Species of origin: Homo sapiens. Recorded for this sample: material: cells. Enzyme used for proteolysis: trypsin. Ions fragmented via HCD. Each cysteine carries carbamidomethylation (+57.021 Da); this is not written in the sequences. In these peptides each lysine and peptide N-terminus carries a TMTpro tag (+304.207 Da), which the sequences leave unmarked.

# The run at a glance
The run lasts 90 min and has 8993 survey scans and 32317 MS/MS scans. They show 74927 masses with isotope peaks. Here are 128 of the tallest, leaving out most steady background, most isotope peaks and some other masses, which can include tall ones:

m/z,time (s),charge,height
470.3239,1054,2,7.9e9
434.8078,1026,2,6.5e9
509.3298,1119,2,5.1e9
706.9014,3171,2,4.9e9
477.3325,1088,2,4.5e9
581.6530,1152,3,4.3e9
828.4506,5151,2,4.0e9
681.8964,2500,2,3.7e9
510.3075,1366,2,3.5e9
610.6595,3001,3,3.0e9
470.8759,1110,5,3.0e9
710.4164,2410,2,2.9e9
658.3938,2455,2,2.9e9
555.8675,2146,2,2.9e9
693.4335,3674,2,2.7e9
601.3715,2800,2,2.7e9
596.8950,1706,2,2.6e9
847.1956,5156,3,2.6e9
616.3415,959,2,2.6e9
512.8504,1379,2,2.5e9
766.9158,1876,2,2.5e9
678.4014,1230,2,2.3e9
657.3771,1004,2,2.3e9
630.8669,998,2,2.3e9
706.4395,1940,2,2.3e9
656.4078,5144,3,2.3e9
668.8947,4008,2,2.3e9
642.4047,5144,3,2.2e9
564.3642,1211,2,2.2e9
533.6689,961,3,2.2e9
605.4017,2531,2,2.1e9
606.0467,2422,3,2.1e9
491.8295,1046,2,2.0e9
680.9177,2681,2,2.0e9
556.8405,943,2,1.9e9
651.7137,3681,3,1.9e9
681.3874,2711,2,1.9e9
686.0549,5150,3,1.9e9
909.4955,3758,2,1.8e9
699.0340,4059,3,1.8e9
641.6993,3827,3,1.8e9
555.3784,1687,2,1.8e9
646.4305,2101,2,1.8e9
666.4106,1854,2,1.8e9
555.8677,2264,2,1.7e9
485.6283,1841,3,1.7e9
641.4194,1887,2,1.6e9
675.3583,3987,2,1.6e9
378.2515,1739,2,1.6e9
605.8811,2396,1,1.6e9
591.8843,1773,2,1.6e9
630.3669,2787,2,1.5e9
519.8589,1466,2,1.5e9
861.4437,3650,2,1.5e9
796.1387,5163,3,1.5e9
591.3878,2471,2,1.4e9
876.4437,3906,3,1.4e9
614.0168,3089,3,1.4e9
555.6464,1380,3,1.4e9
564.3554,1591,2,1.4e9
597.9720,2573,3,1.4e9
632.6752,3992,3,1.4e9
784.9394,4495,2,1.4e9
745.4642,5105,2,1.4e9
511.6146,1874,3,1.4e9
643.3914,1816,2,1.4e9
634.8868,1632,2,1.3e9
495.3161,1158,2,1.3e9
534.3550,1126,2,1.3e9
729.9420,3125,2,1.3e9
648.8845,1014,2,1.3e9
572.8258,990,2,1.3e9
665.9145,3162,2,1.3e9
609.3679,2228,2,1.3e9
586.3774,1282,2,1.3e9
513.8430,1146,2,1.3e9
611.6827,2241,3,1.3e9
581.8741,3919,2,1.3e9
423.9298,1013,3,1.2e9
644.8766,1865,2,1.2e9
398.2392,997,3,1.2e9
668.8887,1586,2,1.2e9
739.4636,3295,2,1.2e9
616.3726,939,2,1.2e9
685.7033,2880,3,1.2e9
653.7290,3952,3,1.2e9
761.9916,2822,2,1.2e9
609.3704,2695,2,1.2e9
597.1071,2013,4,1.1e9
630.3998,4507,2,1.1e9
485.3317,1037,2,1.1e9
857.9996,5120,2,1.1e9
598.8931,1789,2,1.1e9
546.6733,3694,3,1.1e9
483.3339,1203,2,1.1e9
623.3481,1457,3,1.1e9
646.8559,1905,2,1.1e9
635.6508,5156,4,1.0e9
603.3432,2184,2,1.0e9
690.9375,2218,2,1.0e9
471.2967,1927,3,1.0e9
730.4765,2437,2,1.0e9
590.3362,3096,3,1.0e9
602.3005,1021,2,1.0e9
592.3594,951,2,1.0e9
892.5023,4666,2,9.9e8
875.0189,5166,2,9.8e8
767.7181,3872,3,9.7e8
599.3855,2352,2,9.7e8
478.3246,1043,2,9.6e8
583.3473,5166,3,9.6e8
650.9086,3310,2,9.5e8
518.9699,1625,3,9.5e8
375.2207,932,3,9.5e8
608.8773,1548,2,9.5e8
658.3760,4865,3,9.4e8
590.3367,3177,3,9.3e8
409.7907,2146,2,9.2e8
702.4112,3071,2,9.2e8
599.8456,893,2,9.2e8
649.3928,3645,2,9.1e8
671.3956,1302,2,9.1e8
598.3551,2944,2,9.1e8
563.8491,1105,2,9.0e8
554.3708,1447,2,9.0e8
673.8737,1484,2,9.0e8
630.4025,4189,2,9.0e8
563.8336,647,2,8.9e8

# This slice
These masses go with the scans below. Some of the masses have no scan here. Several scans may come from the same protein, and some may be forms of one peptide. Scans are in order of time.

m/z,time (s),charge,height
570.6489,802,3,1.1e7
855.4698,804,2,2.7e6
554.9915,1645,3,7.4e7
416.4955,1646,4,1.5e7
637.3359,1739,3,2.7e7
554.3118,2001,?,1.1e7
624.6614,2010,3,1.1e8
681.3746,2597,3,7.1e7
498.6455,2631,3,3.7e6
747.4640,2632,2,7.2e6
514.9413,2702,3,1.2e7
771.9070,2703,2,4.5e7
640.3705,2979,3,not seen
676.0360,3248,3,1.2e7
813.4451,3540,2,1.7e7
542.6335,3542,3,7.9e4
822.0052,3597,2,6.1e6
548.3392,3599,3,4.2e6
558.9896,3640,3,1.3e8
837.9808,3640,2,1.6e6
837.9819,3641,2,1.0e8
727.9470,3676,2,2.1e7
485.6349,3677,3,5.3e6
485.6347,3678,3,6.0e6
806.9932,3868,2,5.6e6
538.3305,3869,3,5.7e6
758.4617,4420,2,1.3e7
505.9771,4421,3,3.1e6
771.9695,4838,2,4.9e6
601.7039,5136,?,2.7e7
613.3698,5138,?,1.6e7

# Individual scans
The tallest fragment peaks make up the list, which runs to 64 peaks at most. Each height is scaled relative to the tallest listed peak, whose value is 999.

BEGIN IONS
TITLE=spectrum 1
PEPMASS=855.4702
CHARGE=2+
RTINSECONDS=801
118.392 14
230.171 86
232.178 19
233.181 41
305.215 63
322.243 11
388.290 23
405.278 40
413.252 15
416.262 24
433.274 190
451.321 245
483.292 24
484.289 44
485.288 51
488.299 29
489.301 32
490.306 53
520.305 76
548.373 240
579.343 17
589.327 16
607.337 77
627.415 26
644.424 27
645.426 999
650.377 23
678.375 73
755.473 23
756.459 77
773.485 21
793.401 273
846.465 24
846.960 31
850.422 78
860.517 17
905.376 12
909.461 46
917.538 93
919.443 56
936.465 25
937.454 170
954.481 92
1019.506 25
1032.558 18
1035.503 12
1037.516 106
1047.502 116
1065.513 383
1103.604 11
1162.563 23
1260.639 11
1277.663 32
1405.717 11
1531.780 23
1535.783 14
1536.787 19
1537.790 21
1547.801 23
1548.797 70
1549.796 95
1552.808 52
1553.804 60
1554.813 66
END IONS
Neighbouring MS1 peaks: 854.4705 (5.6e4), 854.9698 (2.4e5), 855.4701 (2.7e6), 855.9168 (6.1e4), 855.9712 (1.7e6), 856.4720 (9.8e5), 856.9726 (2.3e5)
Fragment matches: 451.32 -> y1 +K; 548.37 -> y2 +P; 645.43 -> y3 +P; 773.49 -> y4 +Q; 860.52 -> y5 +S; 917.54 -> y6 +G; 1032.56 -> y7 +D; 1103.60 -> y8 +A; 1277.66 -> y10 +SS; 433.27 -> b1 +Q; 520.31 -> b2 +S; 607.34 -> b3 +S; 678.38 -> b4 +A; 793.40 -> b5 +D; 850.42 -> b6 +G; 937.45 -> b7 +S; 1065.51 -> b8 +Q; 1162.56 -> b9 +P; 627.42 -> y3-H2O; 755.47 -> y4-H2O; 756.46 -> y4-NH3; 1260.64 -> y10-NH3; 589.33 -> b3-H2O; 919.44 -> b7-H2O; 1047.50 -> b8-H2O; 405.28 -> a1; 579.34 -> a3; 650.38 -> a4; 909.46 -> a7; 1037.52 -> a8; 846.47 -> p-H2O^2+; 846.96 -> p-NH3^2+; 305.22 -> tag ion
Possible peptides:
  QSSADGSQPPK [firm, 99%]
Source protein: Retinoblastoma-binding protein 5 (RBBP5, Q15291)

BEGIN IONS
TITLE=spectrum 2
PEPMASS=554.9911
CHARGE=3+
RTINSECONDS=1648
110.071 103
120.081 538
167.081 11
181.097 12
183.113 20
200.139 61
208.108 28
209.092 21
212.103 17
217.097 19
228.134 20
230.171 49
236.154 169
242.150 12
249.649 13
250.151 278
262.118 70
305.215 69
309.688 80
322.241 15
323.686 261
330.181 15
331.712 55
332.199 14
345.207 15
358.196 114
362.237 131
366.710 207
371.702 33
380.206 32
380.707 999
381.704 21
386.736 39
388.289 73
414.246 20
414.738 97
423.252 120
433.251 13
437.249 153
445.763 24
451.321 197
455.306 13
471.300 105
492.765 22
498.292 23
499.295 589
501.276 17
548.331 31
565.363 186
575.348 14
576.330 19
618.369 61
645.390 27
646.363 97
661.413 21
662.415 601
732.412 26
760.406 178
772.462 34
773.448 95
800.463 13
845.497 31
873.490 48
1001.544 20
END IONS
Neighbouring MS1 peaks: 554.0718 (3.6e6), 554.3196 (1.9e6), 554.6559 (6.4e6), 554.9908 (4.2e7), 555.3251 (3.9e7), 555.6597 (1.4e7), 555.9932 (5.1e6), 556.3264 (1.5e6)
Fragment matches: 451.32 -> y1 +K; 565.36 -> y2 +N; 662.42 -> y3 +P; 331.71 -> y3^2+; 362.24 -> b1 +G; 499.30 -> b2 +H; 250.15 -> b2^2+; 646.36 -> b3 +F; 323.69 -> b3^2+; 760.41 -> b4 +N; 380.71 -> b4^2+; 873.49 -> b5 +I; 437.25 -> b5^2+; 1001.54 -> b6 +Q; 501.28 -> b6^2+; 548.33 -> y2-NH3; 645.39 -> y3-NH3; 772.46 -> y4-H2O; 773.45 -> y4-NH3; 371.70 -> b4-H2O^2+; 492.77 -> b6-NH3^2+; 471.30 -> a2; 618.37 -> a3; 732.41 -> a4; 845.50 -> a5; 200.14 -> NI-CO internal; 212.10 -> PN internal; 228.13 -> NI internal; 242.15 -> IQ internal; 262.12 -> FN internal; 110.07 -> imm(H); 120.08 -> imm(F); 305.22 -> tag ion
Possible peptides:
  GHFNIQPNK [firm, 99%]
Source protein: NADH-cytochrome b5 reductase 1 (CYB5R1, Q9UHQ9)

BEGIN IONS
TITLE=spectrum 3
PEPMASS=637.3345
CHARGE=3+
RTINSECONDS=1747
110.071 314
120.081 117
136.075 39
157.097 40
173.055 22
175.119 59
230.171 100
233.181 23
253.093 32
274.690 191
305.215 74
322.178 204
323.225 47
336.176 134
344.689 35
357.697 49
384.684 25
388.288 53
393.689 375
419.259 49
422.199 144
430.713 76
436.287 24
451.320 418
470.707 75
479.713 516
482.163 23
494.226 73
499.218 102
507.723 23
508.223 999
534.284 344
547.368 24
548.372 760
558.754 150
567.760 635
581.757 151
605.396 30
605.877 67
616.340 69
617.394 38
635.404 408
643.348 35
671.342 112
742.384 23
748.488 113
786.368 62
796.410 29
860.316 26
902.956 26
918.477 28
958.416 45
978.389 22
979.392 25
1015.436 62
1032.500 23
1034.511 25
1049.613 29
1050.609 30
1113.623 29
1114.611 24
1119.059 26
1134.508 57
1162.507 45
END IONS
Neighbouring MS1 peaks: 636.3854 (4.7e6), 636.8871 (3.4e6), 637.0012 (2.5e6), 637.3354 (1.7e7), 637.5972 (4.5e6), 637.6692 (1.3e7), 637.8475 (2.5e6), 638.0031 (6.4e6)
Fragment matches: 451.32 -> y1 +K; 548.37 -> y2 +P; 274.69 -> y2^2+; 635.40 -> y3 +S; 748.49 -> y4 +I; 419.26 -> b1 +N; 534.28 -> b2 +D; 671.34 -> b3 +H; 336.18 -> b3^2+; 786.37 -> b4 +D; 393.69 -> b4^2+; 422.20 -> b5^2+ +G; 958.42 -> b6 +D; 479.71 -> b6^2+; 1015.44 -> b7 +G; 508.22 -> b7^2+; 1162.51 -> b8 +F; 581.76 -> b8^2+; 617.39 -> y3-H2O; 384.68 -> b4-H2O^2+; 470.71 -> b6-H2O^2+; 499.22 -> b7-H2O^2+; 643.35 -> a3; 1134.51 -> a8; 173.06 -> DG internal; 253.09 -> DH internal; 110.07 -> imm(H); 120.08 -> imm(F); 305.22 -> tag ion
Possible peptides:
  NDHDGDGFISPK [firm, 99%]
Source protein: Peptidyl-prolyl cis-trans isomerase FKBP7 (FKBP7, Q9Y680)

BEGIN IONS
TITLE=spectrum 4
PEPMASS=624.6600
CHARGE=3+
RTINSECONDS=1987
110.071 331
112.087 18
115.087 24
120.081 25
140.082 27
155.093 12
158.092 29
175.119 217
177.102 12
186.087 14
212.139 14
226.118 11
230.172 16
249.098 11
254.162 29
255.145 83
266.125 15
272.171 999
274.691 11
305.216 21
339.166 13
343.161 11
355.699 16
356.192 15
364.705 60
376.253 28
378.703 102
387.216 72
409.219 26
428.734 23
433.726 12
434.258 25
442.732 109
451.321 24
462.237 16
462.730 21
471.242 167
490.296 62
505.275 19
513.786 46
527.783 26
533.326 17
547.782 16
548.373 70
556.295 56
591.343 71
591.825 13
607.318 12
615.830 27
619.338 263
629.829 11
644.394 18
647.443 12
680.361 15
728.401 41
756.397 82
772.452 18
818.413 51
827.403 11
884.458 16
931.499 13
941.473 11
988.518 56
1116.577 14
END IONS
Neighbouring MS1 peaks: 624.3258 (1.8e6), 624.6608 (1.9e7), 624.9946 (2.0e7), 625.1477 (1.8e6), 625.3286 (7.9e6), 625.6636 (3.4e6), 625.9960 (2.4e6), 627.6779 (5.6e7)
Fragment matches: 175.12 -> y1 +R; 272.17 -> y2 +P; 818.41 -> y7; 931.50 -> y8 +I; 988.52 -> y9 +G; 1116.58 -> y10 +Q; 376.25 -> b1 +A; 490.30 -> b2 +N; 619.34 -> b3 +E; 756.40 -> b4 +H; 378.70 -> b4^2+; 884.46 -> b5 +Q; 442.73 -> b5^2+; 941.47 -> b6 +G; 471.24 -> b6^2+; 527.78 -> b7^2+ +I; 556.30 -> b8^2+ +G; 629.83 -> b9^2+ +F; 158.09 -> y1-NH3; 254.16 -> y2-H2O; 255.15 -> y2-NH3; 433.73 -> b5-H2O^2+; 462.24 -> b6-H2O^2+; 462.73 -> b6-NH3^2+; 547.78 -> b8-NH3^2+; 591.34 -> a3; 728.40 -> a4; 186.09 -> QG internal; 266.13 -> HQ internal; 343.16 -> LND internal; 356.19 -> QGIG internal; 110.07 -> imm(H); 112.09 -> imm(R-NH3); 120.08 -> imm(F); 305.22 -> tag ion
Possible peptides:
  ANEHQGIGFLNDPR [firm, 99%]
Source protein: Regulator of nonsense transcripts 1 (UPF1, Q92900)

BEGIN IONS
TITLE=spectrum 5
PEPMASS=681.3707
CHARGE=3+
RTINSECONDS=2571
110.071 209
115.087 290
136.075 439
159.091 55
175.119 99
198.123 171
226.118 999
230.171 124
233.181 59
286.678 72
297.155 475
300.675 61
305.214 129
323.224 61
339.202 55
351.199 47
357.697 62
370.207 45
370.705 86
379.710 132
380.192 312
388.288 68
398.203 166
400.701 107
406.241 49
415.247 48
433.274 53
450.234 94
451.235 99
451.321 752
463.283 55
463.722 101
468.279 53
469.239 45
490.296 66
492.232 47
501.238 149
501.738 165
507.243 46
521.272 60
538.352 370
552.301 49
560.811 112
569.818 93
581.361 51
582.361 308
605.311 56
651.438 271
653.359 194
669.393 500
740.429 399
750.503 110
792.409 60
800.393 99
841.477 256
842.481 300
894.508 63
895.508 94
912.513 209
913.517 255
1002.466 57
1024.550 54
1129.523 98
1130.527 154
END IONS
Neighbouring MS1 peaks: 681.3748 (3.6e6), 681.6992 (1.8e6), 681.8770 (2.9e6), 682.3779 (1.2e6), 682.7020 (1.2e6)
Fragment matches: 451.32 -> y1 +K; 538.35 -> y2 +S; 651.44 -> y3 +L; 750.50 -> y4 +V; 433.27 -> b1 +Q; 490.30 -> b2 +G; 653.36 -> b3 +Y; 800.39 -> b4 +M[+15.9949]; 1129.52 -> b9; 136.08 -> imm(Y); 305.21 -> tag ion
Possible peptides:
  QGYM[+15.9949]SGGAGYVLSK [firm, 99%]
Source protein: Glycoprotein-N-acetylgalactosamine 3-beta-galactosyltransferase 1 (C1GALT1, Q9NS00)

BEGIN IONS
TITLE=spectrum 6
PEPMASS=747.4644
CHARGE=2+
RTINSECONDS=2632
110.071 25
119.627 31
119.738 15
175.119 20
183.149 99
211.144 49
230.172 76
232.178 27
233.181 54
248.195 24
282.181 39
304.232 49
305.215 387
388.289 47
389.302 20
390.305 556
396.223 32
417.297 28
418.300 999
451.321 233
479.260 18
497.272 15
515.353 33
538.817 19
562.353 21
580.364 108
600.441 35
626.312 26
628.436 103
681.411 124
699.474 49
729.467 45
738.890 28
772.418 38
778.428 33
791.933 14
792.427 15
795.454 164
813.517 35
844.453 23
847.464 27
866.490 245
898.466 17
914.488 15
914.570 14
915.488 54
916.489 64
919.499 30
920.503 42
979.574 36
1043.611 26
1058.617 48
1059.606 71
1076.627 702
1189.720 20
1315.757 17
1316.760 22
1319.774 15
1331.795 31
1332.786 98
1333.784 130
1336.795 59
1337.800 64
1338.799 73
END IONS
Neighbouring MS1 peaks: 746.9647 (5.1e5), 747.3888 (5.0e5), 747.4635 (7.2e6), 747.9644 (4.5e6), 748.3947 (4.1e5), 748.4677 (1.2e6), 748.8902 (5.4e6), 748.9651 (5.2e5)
Fragment matches: 451.32 -> y1 +K; 580.36 -> y2 +E; 681.41 -> y3 +T; 795.45 -> y4 +N; 866.49 -> y5 +A; 979.57 -> y6 +I; 1076.63 -> y7 +P; 538.82 -> y7^2+; 418.30 -> b1 +I; 515.35 -> b2 +P; 628.44 -> b3 +I; 699.47 -> b4 +A; 813.52 -> b5 +N; 914.57 -> b6 +T; 1043.61 -> b7 +E; 562.35 -> y2-H2O; 778.43 -> y4-NH3; 1058.62 -> y7-H2O; 1059.61 -> y7-NH3; 390.31 -> a1; 600.44 -> a3; 183.15 -> PI-CO internal; 211.14 -> PI internal; 282.18 -> PIA internal; 396.22 -> PIAN internal; 497.27 -> PIANT internal; 626.31 -> PIANTE internal; 305.22 -> tag ion
Possible peptides:
  IPIANTEK [firm, 99%]
Source protein: Cyclin-T2 (CCNT2, O60583)

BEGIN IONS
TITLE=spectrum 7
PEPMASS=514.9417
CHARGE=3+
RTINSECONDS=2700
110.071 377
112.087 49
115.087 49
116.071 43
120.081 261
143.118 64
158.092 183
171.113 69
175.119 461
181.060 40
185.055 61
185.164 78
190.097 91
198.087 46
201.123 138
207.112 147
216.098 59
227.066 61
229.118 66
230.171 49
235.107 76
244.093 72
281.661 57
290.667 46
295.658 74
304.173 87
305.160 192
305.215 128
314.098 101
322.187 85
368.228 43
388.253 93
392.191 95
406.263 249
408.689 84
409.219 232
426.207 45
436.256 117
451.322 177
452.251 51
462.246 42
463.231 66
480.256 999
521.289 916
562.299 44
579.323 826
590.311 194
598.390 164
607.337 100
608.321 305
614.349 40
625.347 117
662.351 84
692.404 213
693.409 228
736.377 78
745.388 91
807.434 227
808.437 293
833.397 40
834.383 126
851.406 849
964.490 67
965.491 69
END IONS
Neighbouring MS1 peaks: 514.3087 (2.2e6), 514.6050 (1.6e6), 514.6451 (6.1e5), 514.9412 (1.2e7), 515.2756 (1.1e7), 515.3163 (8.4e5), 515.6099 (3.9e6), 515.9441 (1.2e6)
Fragment matches: 175.12 -> y1 +R; 322.19 -> y2 +F; 409.22 -> y3 +S; 480.26 -> y4 +A; 579.32 -> y5 +V; 692.40 -> y6 +L; 807.43 -> y7 +D; 406.26 -> b1 +T; 521.29 -> b2 +D; 608.32 -> b3 +S; 736.38 -> b4 +Q; 851.41 -> b5 +D; 964.49 -> b6 +L; 158.09 -> y1-NH3; 305.16 -> y2-NH3; 392.19 -> y3-NH3; 462.25 -> y4-H2O; 463.23 -> y4-NH3; 562.30 -> y5-NH3; 590.31 -> b3-H2O; 833.40 -> b5-H2O; 834.38 -> b5-NH3; 143.12 -> VA-CO internal; 171.11 -> VA internal; 198.09 -> SQ-H2O internal; 201.12 -> DL-CO internal; 207.11 -> SF-CO internal; 216.10 -> SQ internal; 229.12 -> DL internal; 235.11 -> SF internal; 244.09 -> QD internal; 112.09 -> imm(R-NH3); 120.08 -> imm(F); 305.22 -> tag ion; 965.49 -> b6 iso1
Possible peptides:
  TDSQDLVASFR [firm, 99%]
Source protein: Retinoblastoma-binding protein 5 (RBBP5, Q15291)

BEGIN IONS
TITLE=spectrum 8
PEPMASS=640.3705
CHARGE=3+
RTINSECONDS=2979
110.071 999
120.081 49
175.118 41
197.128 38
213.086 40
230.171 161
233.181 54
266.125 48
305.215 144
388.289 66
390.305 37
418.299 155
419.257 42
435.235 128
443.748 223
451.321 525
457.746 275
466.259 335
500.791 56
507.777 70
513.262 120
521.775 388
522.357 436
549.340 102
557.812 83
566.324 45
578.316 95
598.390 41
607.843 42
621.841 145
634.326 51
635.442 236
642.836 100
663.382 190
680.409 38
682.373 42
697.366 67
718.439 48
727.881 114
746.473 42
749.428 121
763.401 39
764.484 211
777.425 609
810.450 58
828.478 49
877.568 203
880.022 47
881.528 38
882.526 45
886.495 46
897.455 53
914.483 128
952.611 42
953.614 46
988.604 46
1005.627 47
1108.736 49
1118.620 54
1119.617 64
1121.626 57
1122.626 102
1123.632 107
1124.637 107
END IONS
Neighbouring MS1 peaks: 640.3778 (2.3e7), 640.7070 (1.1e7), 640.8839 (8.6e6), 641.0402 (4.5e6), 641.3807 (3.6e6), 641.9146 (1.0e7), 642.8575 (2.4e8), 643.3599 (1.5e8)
Fragment matches: 451.32 -> y1 +K; 522.36 -> y2 +A; 635.44 -> y3 +L; 764.48 -> y4 +E; 877.57 -> y5 +L; 1005.63 -> y6 +Q; 418.30 -> b1 +L; 549.34 -> b2 +M; 663.38 -> b3 +N; 777.43 -> b4 +N; 914.48 -> b5 +H; 457.75 -> b5^2+; 521.78 -> b6^2+ +Q; 578.32 -> b7^2+ +L; 642.84 -> b8^2+ +E; 746.47 -> y4-H2O; 988.60 -> y6-NH3; 897.46 -> b5-NH3; 513.26 -> b6-NH3^2+; 634.33 -> b8-NH3^2+; 390.31 -> a1; 749.43 -> a4; 886.50 -> a5; 266.13 -> HQ internal; 110.07 -> imm(H); 305.22 -> tag ion
Possible peptides:
  LMNNHQLELAK [firm, 99%]
Source protein: UDP-N-acetylglucosamine transferase subunit ALG13 (ALG13, Q9NP73)

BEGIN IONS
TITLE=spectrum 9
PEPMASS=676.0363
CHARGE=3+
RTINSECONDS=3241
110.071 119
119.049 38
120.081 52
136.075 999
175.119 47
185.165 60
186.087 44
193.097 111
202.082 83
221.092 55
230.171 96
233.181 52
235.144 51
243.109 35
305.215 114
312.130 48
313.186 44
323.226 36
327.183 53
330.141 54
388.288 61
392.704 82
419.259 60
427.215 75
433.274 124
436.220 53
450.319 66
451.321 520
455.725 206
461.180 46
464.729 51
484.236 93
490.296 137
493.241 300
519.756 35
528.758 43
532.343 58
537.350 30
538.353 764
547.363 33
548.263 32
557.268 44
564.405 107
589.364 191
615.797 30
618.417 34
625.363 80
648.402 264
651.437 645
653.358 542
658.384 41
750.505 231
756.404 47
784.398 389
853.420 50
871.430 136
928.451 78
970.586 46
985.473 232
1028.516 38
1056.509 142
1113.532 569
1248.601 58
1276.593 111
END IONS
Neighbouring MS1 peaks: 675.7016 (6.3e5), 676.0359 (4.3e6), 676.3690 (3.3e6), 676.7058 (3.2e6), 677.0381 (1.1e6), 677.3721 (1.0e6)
Relative to scan 5, the neutral mass is about 16.00 Da lighter. Recurring here: that scan's b1, b2, b3, y1, y2, y3 and y4. Shifted by that mass: that scan's b4 to 784.40, b9 to 1113.53.
Fragment matches: 451.32 -> y1 +K; 538.35 -> y2 +S; 651.44 -> y3 +L; 750.51 -> y4 +V; 970.59 -> y6 +GY; 433.27 -> b1 +Q; 490.30 -> b2 +G; 653.36 -> b3 +Y; 784.40 -> b4 +M; 871.43 -> b5 +S; 928.45 -> b6 +G; 985.47 -> b7 +G; 1056.51 -> b8 +A; 1113.53 -> b9 +G; 1276.59 -> b10 +Y; 853.42 -> b5-H2O; 625.36 -> a3; 756.40 -> a4; 1028.52 -> a8; 1248.60 -> a10; 186.09 -> GGA internal; 193.10 -> GY-CO internal; 202.08 -> SGG internal; 221.09 -> GY internal; 243.11 -> GGAG internal; 136.08 -> imm(Y); 305.22 -> tag ion
Possible peptides:
  QGYMSGGAGYVLSK [firm, 99%]
Source protein: Glycoprotein-N-acetylgalactosamine 3-beta-galactosyltransferase 1 (C1GALT1, Q9NS00)

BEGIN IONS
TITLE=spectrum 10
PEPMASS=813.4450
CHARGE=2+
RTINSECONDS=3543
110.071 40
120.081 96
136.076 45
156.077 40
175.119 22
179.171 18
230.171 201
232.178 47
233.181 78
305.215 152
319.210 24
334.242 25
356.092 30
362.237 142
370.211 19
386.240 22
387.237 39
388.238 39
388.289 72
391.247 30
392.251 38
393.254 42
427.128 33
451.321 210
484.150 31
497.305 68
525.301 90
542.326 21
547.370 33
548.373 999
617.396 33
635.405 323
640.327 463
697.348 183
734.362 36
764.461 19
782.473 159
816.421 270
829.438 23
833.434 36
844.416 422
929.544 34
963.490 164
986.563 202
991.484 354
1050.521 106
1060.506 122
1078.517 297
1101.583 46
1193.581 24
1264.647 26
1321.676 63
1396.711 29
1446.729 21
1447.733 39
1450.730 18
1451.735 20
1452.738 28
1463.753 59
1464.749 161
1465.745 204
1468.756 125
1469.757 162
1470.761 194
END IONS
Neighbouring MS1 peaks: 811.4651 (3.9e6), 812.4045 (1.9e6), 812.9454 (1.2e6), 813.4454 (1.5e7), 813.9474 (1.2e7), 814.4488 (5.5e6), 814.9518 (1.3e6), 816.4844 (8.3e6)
Fragment matches: 451.32 -> y1 +K; 548.37 -> y2 +P; 635.41 -> y3 +S; 782.47 -> y4 +F; 929.54 -> y5 +F; 986.56 -> y6 +G; 1101.58 -> y7 +D; 1264.65 -> y8 +Y; 362.24 -> b1 +G; 525.30 -> b2 +Y; 640.33 -> b3 +D; 697.35 -> b4 +G; 844.42 -> b5 +F; 991.48 -> b6 +F; 1078.52 -> b7 +S; 617.40 -> y3-H2O; 764.46 -> y4-H2O; 1060.51 -> b7-H2O; 334.24 -> a1; 497.31 -> a2; 816.42 -> a5; 963.49 -> a6; 1050.52 -> a7; 120.08 -> imm(F); 136.08 -> imm(Y); 305.22 -> tag ion
Possible peptides:
  GYDGFFSPK [firm, 99%]
Source protein: CCR4-NOT transcription complex subunit 6-like (CNOT6L, Q96LI5)

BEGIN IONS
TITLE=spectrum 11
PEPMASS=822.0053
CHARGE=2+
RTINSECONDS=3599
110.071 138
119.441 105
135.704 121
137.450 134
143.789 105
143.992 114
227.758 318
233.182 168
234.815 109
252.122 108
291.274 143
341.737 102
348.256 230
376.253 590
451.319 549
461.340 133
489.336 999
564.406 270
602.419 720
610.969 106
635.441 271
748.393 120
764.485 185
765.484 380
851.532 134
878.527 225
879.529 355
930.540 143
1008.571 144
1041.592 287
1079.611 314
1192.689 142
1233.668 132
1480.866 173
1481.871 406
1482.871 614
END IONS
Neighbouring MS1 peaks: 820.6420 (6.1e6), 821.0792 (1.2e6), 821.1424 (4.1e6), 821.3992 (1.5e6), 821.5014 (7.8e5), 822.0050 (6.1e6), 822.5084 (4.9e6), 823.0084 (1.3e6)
Fragment matches: 451.32 -> y1 +K; 564.41 -> y2 +L; 635.44 -> y3 +A; 764.49 -> y4 +E; 878.53 -> y5 +N; 1041.59 -> y6 +Y; 376.25 -> b1 +A; 489.34 -> b2 +L; 602.42 -> b3 +I; 765.48 -> b4 +Y; 879.53 -> b5 +N; 1008.57 -> b6 +E; 1079.61 -> b7 +A; 1192.69 -> b8 +L; 348.26 -> a1; 461.34 -> a2; 851.53 -> a5
Possible peptides:
  ALIYNEALK [firm, 99%]
Source protein: Protein S100-A6 (S100A6, P06703)

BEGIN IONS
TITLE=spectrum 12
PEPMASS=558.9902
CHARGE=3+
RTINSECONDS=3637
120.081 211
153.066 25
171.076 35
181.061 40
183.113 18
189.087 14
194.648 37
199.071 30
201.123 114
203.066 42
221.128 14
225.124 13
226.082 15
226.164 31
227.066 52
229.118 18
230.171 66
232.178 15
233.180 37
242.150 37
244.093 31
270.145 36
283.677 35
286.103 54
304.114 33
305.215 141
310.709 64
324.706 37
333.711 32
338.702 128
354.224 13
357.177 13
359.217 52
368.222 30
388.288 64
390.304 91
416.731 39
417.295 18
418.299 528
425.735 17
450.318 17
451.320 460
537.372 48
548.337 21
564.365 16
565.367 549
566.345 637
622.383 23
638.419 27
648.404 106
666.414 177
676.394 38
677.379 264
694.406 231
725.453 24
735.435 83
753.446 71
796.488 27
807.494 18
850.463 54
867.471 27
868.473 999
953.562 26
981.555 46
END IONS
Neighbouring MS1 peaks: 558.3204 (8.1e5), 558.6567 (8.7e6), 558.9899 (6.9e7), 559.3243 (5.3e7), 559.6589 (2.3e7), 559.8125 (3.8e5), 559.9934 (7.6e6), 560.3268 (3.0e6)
Fragment matches: 451.32 -> y1 +K; 226.16 -> y1^2+; 566.35 -> y2 +D; 283.68 -> y2^2+; 694.41 -> y3 +Q; 807.49 -> y4 +L; 418.30 -> b1 +L; 565.37 -> b2 +F; 666.41 -> b3 +T; 753.45 -> b4 +S; 868.47 -> b5 +D; 981.56 -> b6 +L; 548.34 -> y2-H2O; 676.39 -> y3-H2O; 677.38 -> y3-NH3; 338.70 -> y3-H2O^2+; 648.40 -> b3-H2O; 735.44 -> b4-H2O; 850.46 -> b5-H2O; 390.30 -> a1; 537.37 -> a2; 638.42 -> a3; 725.45 -> a4; 953.56 -> a6; 171.08 -> TS-H2O internal; 189.09 -> TS internal; 201.12 -> DL-CO internal; 203.07 -> SD internal; 229.12 -> DL internal; 242.15 -> LQ internal; 244.09 -> QD internal; 286.10 -> TSD-H2O internal; 304.11 -> TSD internal; 357.18 -> DLQ internal; 120.08 -> imm(F); 305.22 -> tag ion
Possible peptides:
  LFTSDLQDK [firm, 99%]
Source protein: Nucleoporin Nup37 (NUP37, Q8NFH4)

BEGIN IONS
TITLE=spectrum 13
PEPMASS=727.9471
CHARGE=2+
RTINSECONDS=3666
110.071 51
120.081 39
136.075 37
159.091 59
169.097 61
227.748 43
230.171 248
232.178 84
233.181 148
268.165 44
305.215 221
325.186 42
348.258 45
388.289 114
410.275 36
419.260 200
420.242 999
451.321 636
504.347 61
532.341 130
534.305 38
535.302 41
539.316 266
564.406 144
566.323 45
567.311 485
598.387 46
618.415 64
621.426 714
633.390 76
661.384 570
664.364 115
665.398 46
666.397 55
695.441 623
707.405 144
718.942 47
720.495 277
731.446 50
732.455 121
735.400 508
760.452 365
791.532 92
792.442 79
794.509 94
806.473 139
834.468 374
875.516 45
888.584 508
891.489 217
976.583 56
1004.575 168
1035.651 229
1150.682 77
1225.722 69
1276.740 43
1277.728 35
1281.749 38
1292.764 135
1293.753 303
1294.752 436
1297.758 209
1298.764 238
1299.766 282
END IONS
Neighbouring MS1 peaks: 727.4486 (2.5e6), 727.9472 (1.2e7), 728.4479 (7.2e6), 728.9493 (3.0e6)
Fragment matches: 451.32 -> y1 +K; 564.41 -> y2 +L; 621.43 -> y3 +G; 720.50 -> y4 +V; 791.53 -> y5 +A; 888.58 -> y6 +P; 1035.65 -> y7 +F; 420.24 -> b1 +D; 567.31 -> b2 +F; 664.36 -> b3 +P; 735.40 -> b4 +A; 834.47 -> b5 +V; 891.49 -> b6 +G; 1004.58 -> b7 +L; 539.32 -> a2; 707.41 -> a4; 806.47 -> a5; 976.58 -> a7; 718.94 -> p-H2O^2+; 169.10 -> PA internal; 268.17 -> PAV internal; 325.19 -> PAVG internal; 120.08 -> imm(F); 305.22 -> tag ion
Possible peptides:
  DFPAVGLK [firm, 99%]
Source protein: Glycoprotein-N-acetylgalactosamine 3-beta-galactosyltransferase 1 (C1GALT1, Q9NS00)

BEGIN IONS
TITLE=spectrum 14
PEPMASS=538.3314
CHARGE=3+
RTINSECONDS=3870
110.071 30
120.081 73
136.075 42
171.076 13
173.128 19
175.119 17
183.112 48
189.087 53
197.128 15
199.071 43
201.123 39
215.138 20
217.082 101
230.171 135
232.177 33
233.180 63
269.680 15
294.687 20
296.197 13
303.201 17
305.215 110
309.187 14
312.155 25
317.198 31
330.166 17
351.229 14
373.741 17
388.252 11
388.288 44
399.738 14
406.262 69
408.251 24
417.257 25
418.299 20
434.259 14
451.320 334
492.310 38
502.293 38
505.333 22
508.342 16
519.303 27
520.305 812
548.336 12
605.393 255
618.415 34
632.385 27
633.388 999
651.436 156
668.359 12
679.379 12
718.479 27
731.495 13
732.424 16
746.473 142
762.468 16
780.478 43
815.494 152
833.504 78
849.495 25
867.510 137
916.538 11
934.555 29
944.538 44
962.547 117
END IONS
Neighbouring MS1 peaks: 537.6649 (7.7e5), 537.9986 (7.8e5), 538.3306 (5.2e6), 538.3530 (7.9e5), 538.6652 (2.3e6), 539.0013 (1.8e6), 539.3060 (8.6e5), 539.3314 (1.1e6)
Fragment matches: 451.32 -> y1 +K; 269.68 -> y2^2+ +S; 651.44 -> y3 +L; 780.48 -> y4 +E; 867.51 -> y5 +S; 434.26 -> y5^2+; 406.26 -> b1 +T; 520.31 -> b2 +N; 633.39 -> b3 +I; 746.47 -> b4 +I; 833.50 -> b5 +S; 962.55 -> b6 +E; 762.47 -> y4-H2O; 849.50 -> y5-H2O; 502.29 -> b2-H2O; 815.49 -> b5-H2O; 944.54 -> b6-H2O; 492.31 -> a2; 605.39 -> a3; 718.48 -> a4; 934.56 -> a6; 173.13 -> IS-CO internal; 183.11 -> IS-H2O internal; 189.09 -> SE-CO internal; 199.07 -> SE-H2O internal; 201.12 -> IS internal; 217.08 -> SE internal; 312.16 -> ISE-H2O internal; 330.17 -> ISE internal; 305.22 -> tag ion
Possible peptides:
  TNIISELSK [firm, 99%]
Source protein: Centrosomal protein POC5 (POC5, Q8NA72)

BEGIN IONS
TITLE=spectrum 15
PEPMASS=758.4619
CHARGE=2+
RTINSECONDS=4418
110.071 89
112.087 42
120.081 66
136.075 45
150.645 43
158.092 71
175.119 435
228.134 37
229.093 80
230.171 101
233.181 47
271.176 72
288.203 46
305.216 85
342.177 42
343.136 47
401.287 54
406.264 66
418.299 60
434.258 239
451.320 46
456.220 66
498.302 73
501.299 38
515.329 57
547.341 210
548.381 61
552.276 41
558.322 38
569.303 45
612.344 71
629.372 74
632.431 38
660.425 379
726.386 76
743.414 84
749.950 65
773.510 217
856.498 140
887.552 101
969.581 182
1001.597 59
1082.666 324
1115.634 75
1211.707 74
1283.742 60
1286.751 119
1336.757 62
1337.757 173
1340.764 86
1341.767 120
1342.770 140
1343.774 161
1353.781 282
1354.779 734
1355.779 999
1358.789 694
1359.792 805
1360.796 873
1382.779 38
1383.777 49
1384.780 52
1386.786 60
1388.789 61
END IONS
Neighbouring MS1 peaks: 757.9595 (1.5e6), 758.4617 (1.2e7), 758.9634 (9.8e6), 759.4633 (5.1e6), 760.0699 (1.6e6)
Fragment matches: 175.12 -> y1 +R; 288.20 -> y2 +L; 401.29 -> y3 +L; 515.33 -> y4 +N; 629.37 -> y5 +N; 743.41 -> y6 +N; 856.50 -> y7 +L; 969.58 -> y8 +L; 1082.67 -> y9 +L; 434.26 -> b1 +E; 547.34 -> b2 +L; 660.43 -> b3 +L; 773.51 -> b4 +L; 887.55 -> b5 +N; 1001.60 -> b6 +N; 1115.63 -> b7 +N; 158.09 -> y1-NH3; 271.18 -> y2-NH3; 498.30 -> y4-NH3; 612.34 -> y5-NH3; 726.39 -> y6-NH3; 406.26 -> a1; 632.43 -> a3; 749.95 -> p-NH3^2+; 342.18 -> LNN internal; 343.14 -> NNN internal; 456.22 -> LNNN internal; 112.09 -> imm(R-NH3); 305.22 -> tag ion
Possible peptides:
  ELLLNNNLLR [firm, 99%]
Source protein: CCR4-NOT transcription complex subunit 6-like (CNOT6L, Q96LI5)

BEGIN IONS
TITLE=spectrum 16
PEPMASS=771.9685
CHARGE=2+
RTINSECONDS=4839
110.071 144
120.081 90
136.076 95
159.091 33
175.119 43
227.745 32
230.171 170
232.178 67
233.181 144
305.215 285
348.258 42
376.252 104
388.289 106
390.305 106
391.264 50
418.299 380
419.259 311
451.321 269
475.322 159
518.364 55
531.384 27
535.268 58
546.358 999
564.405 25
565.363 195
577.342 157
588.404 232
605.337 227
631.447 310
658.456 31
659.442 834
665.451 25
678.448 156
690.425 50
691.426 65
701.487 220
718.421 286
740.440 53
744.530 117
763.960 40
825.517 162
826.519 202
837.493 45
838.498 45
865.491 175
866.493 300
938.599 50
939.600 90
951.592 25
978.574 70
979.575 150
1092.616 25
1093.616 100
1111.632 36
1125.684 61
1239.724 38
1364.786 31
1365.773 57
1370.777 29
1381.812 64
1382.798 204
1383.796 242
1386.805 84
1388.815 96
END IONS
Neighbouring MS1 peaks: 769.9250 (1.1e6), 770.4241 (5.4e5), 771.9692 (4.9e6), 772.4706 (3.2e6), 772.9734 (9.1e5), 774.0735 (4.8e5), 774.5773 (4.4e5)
Fragment matches: 451.32 -> y1 +K; 565.36 -> y2 +N; 678.45 -> y3 +L; 825.52 -> y4 +F; 938.60 -> y5 +L; 419.26 -> b1 +N; 605.34 -> b2 +W; 718.42 -> b3 +L; 865.49 -> b4 +F; 978.57 -> b5 +L; 1092.62 -> b6 +N; 391.26 -> a1; 577.34 -> a2; 690.43 -> a3; 837.49 -> a4; 120.08 -> imm(F); 159.09 -> imm(W); 305.22 -> tag ion; 838.50 -> a4 iso1
Possible peptides:
  NWLFLNK [firm, 99%]
Source protein: Ubiquitin carboxyl-terminal hydrolase 32 (USP32, Q8NFA0)

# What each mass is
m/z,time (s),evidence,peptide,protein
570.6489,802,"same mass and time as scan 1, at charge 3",QSSADGSQPPK,RBBP5
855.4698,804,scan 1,QSSADGSQPPK,RBBP5
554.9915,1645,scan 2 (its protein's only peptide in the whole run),GHFNIQPNK,CYB5R1 (rests on one peptide)
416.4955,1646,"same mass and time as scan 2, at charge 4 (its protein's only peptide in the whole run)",GHFNIQPNK,CYB5R1 (rests on one peptide)
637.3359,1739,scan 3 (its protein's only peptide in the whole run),NDHDGDGFISPK,FKBP7 (rests on one peptide)
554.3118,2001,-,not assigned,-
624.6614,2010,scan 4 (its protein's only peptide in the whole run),ANEHQGIGFLNDPR,UPF1 (rests on one peptide)
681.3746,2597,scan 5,QGYM[+15.9949]SGGAGYVLSK,C1GALT1
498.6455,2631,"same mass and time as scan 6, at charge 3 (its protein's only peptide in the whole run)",IPIANTEK,CCNT2 (rests on one peptide)
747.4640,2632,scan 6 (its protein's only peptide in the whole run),IPIANTEK,CCNT2 (rests on one peptide)
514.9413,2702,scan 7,TDSQDLVASFR,RBBP5
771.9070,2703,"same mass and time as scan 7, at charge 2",TDSQDLVASFR,RBBP5
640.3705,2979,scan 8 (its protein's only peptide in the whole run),LMNNHQLELAK,ALG13 (rests on one peptide)
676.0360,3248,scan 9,QGYMSGGAGYVLSK,C1GALT1
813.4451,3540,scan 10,GYDGFFSPK,CNOT6L
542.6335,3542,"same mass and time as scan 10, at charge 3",GYDGFFSPK,CNOT6L
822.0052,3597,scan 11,ALIYNEALK,S100A6
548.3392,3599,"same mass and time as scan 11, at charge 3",ALIYNEALK,S100A6
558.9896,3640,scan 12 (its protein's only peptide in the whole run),LFTSDLQDK,NUP37 (rests on one peptide)
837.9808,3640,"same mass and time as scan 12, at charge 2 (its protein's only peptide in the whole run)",LFTSDLQDK,NUP37 (rests on one peptide)
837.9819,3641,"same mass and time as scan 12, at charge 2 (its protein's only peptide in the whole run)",LFTSDLQDK,NUP37 (rests on one peptide)
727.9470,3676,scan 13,DFPAVGLK,C1GALT1
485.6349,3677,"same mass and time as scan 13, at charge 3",DFPAVGLK,C1GALT1
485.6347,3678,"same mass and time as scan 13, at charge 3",DFPAVGLK,C1GALT1
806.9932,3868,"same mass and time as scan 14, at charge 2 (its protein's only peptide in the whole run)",TNIISELSK,POC5 (rests on one peptide)
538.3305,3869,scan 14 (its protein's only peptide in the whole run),TNIISELSK,POC5 (rests on one peptide)
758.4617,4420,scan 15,ELLLNNNLLR,CNOT6L
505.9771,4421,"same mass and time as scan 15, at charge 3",ELLLNNNLLR,CNOT6L
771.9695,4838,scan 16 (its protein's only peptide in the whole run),NWLFLNK,USP32 (rests on one peptide)
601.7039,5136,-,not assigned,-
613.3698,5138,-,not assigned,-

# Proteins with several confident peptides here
- Scans 1 and 7: 2 peptides of Retinoblastoma-binding protein 5 (RBBP5, Q15291). These scans cover residues 180-190 and 439-449 of its 538 residues.
- Scans 5, 9 and 13: 2 peptides of Glycoprotein-N-acetylgalactosamine 3-beta-galactosyltransferase 1 (C1GALT1, Q9NS00). These scans cover residues 128-135 and 204-217 of its 363 residues.
- Scans 10 and 15: 2 peptides of CCR4-NOT transcription complex subunit 6-like (CNOT6L, Q96LI5). These scans cover residues 106-115 and 258-266 of its 555 residues.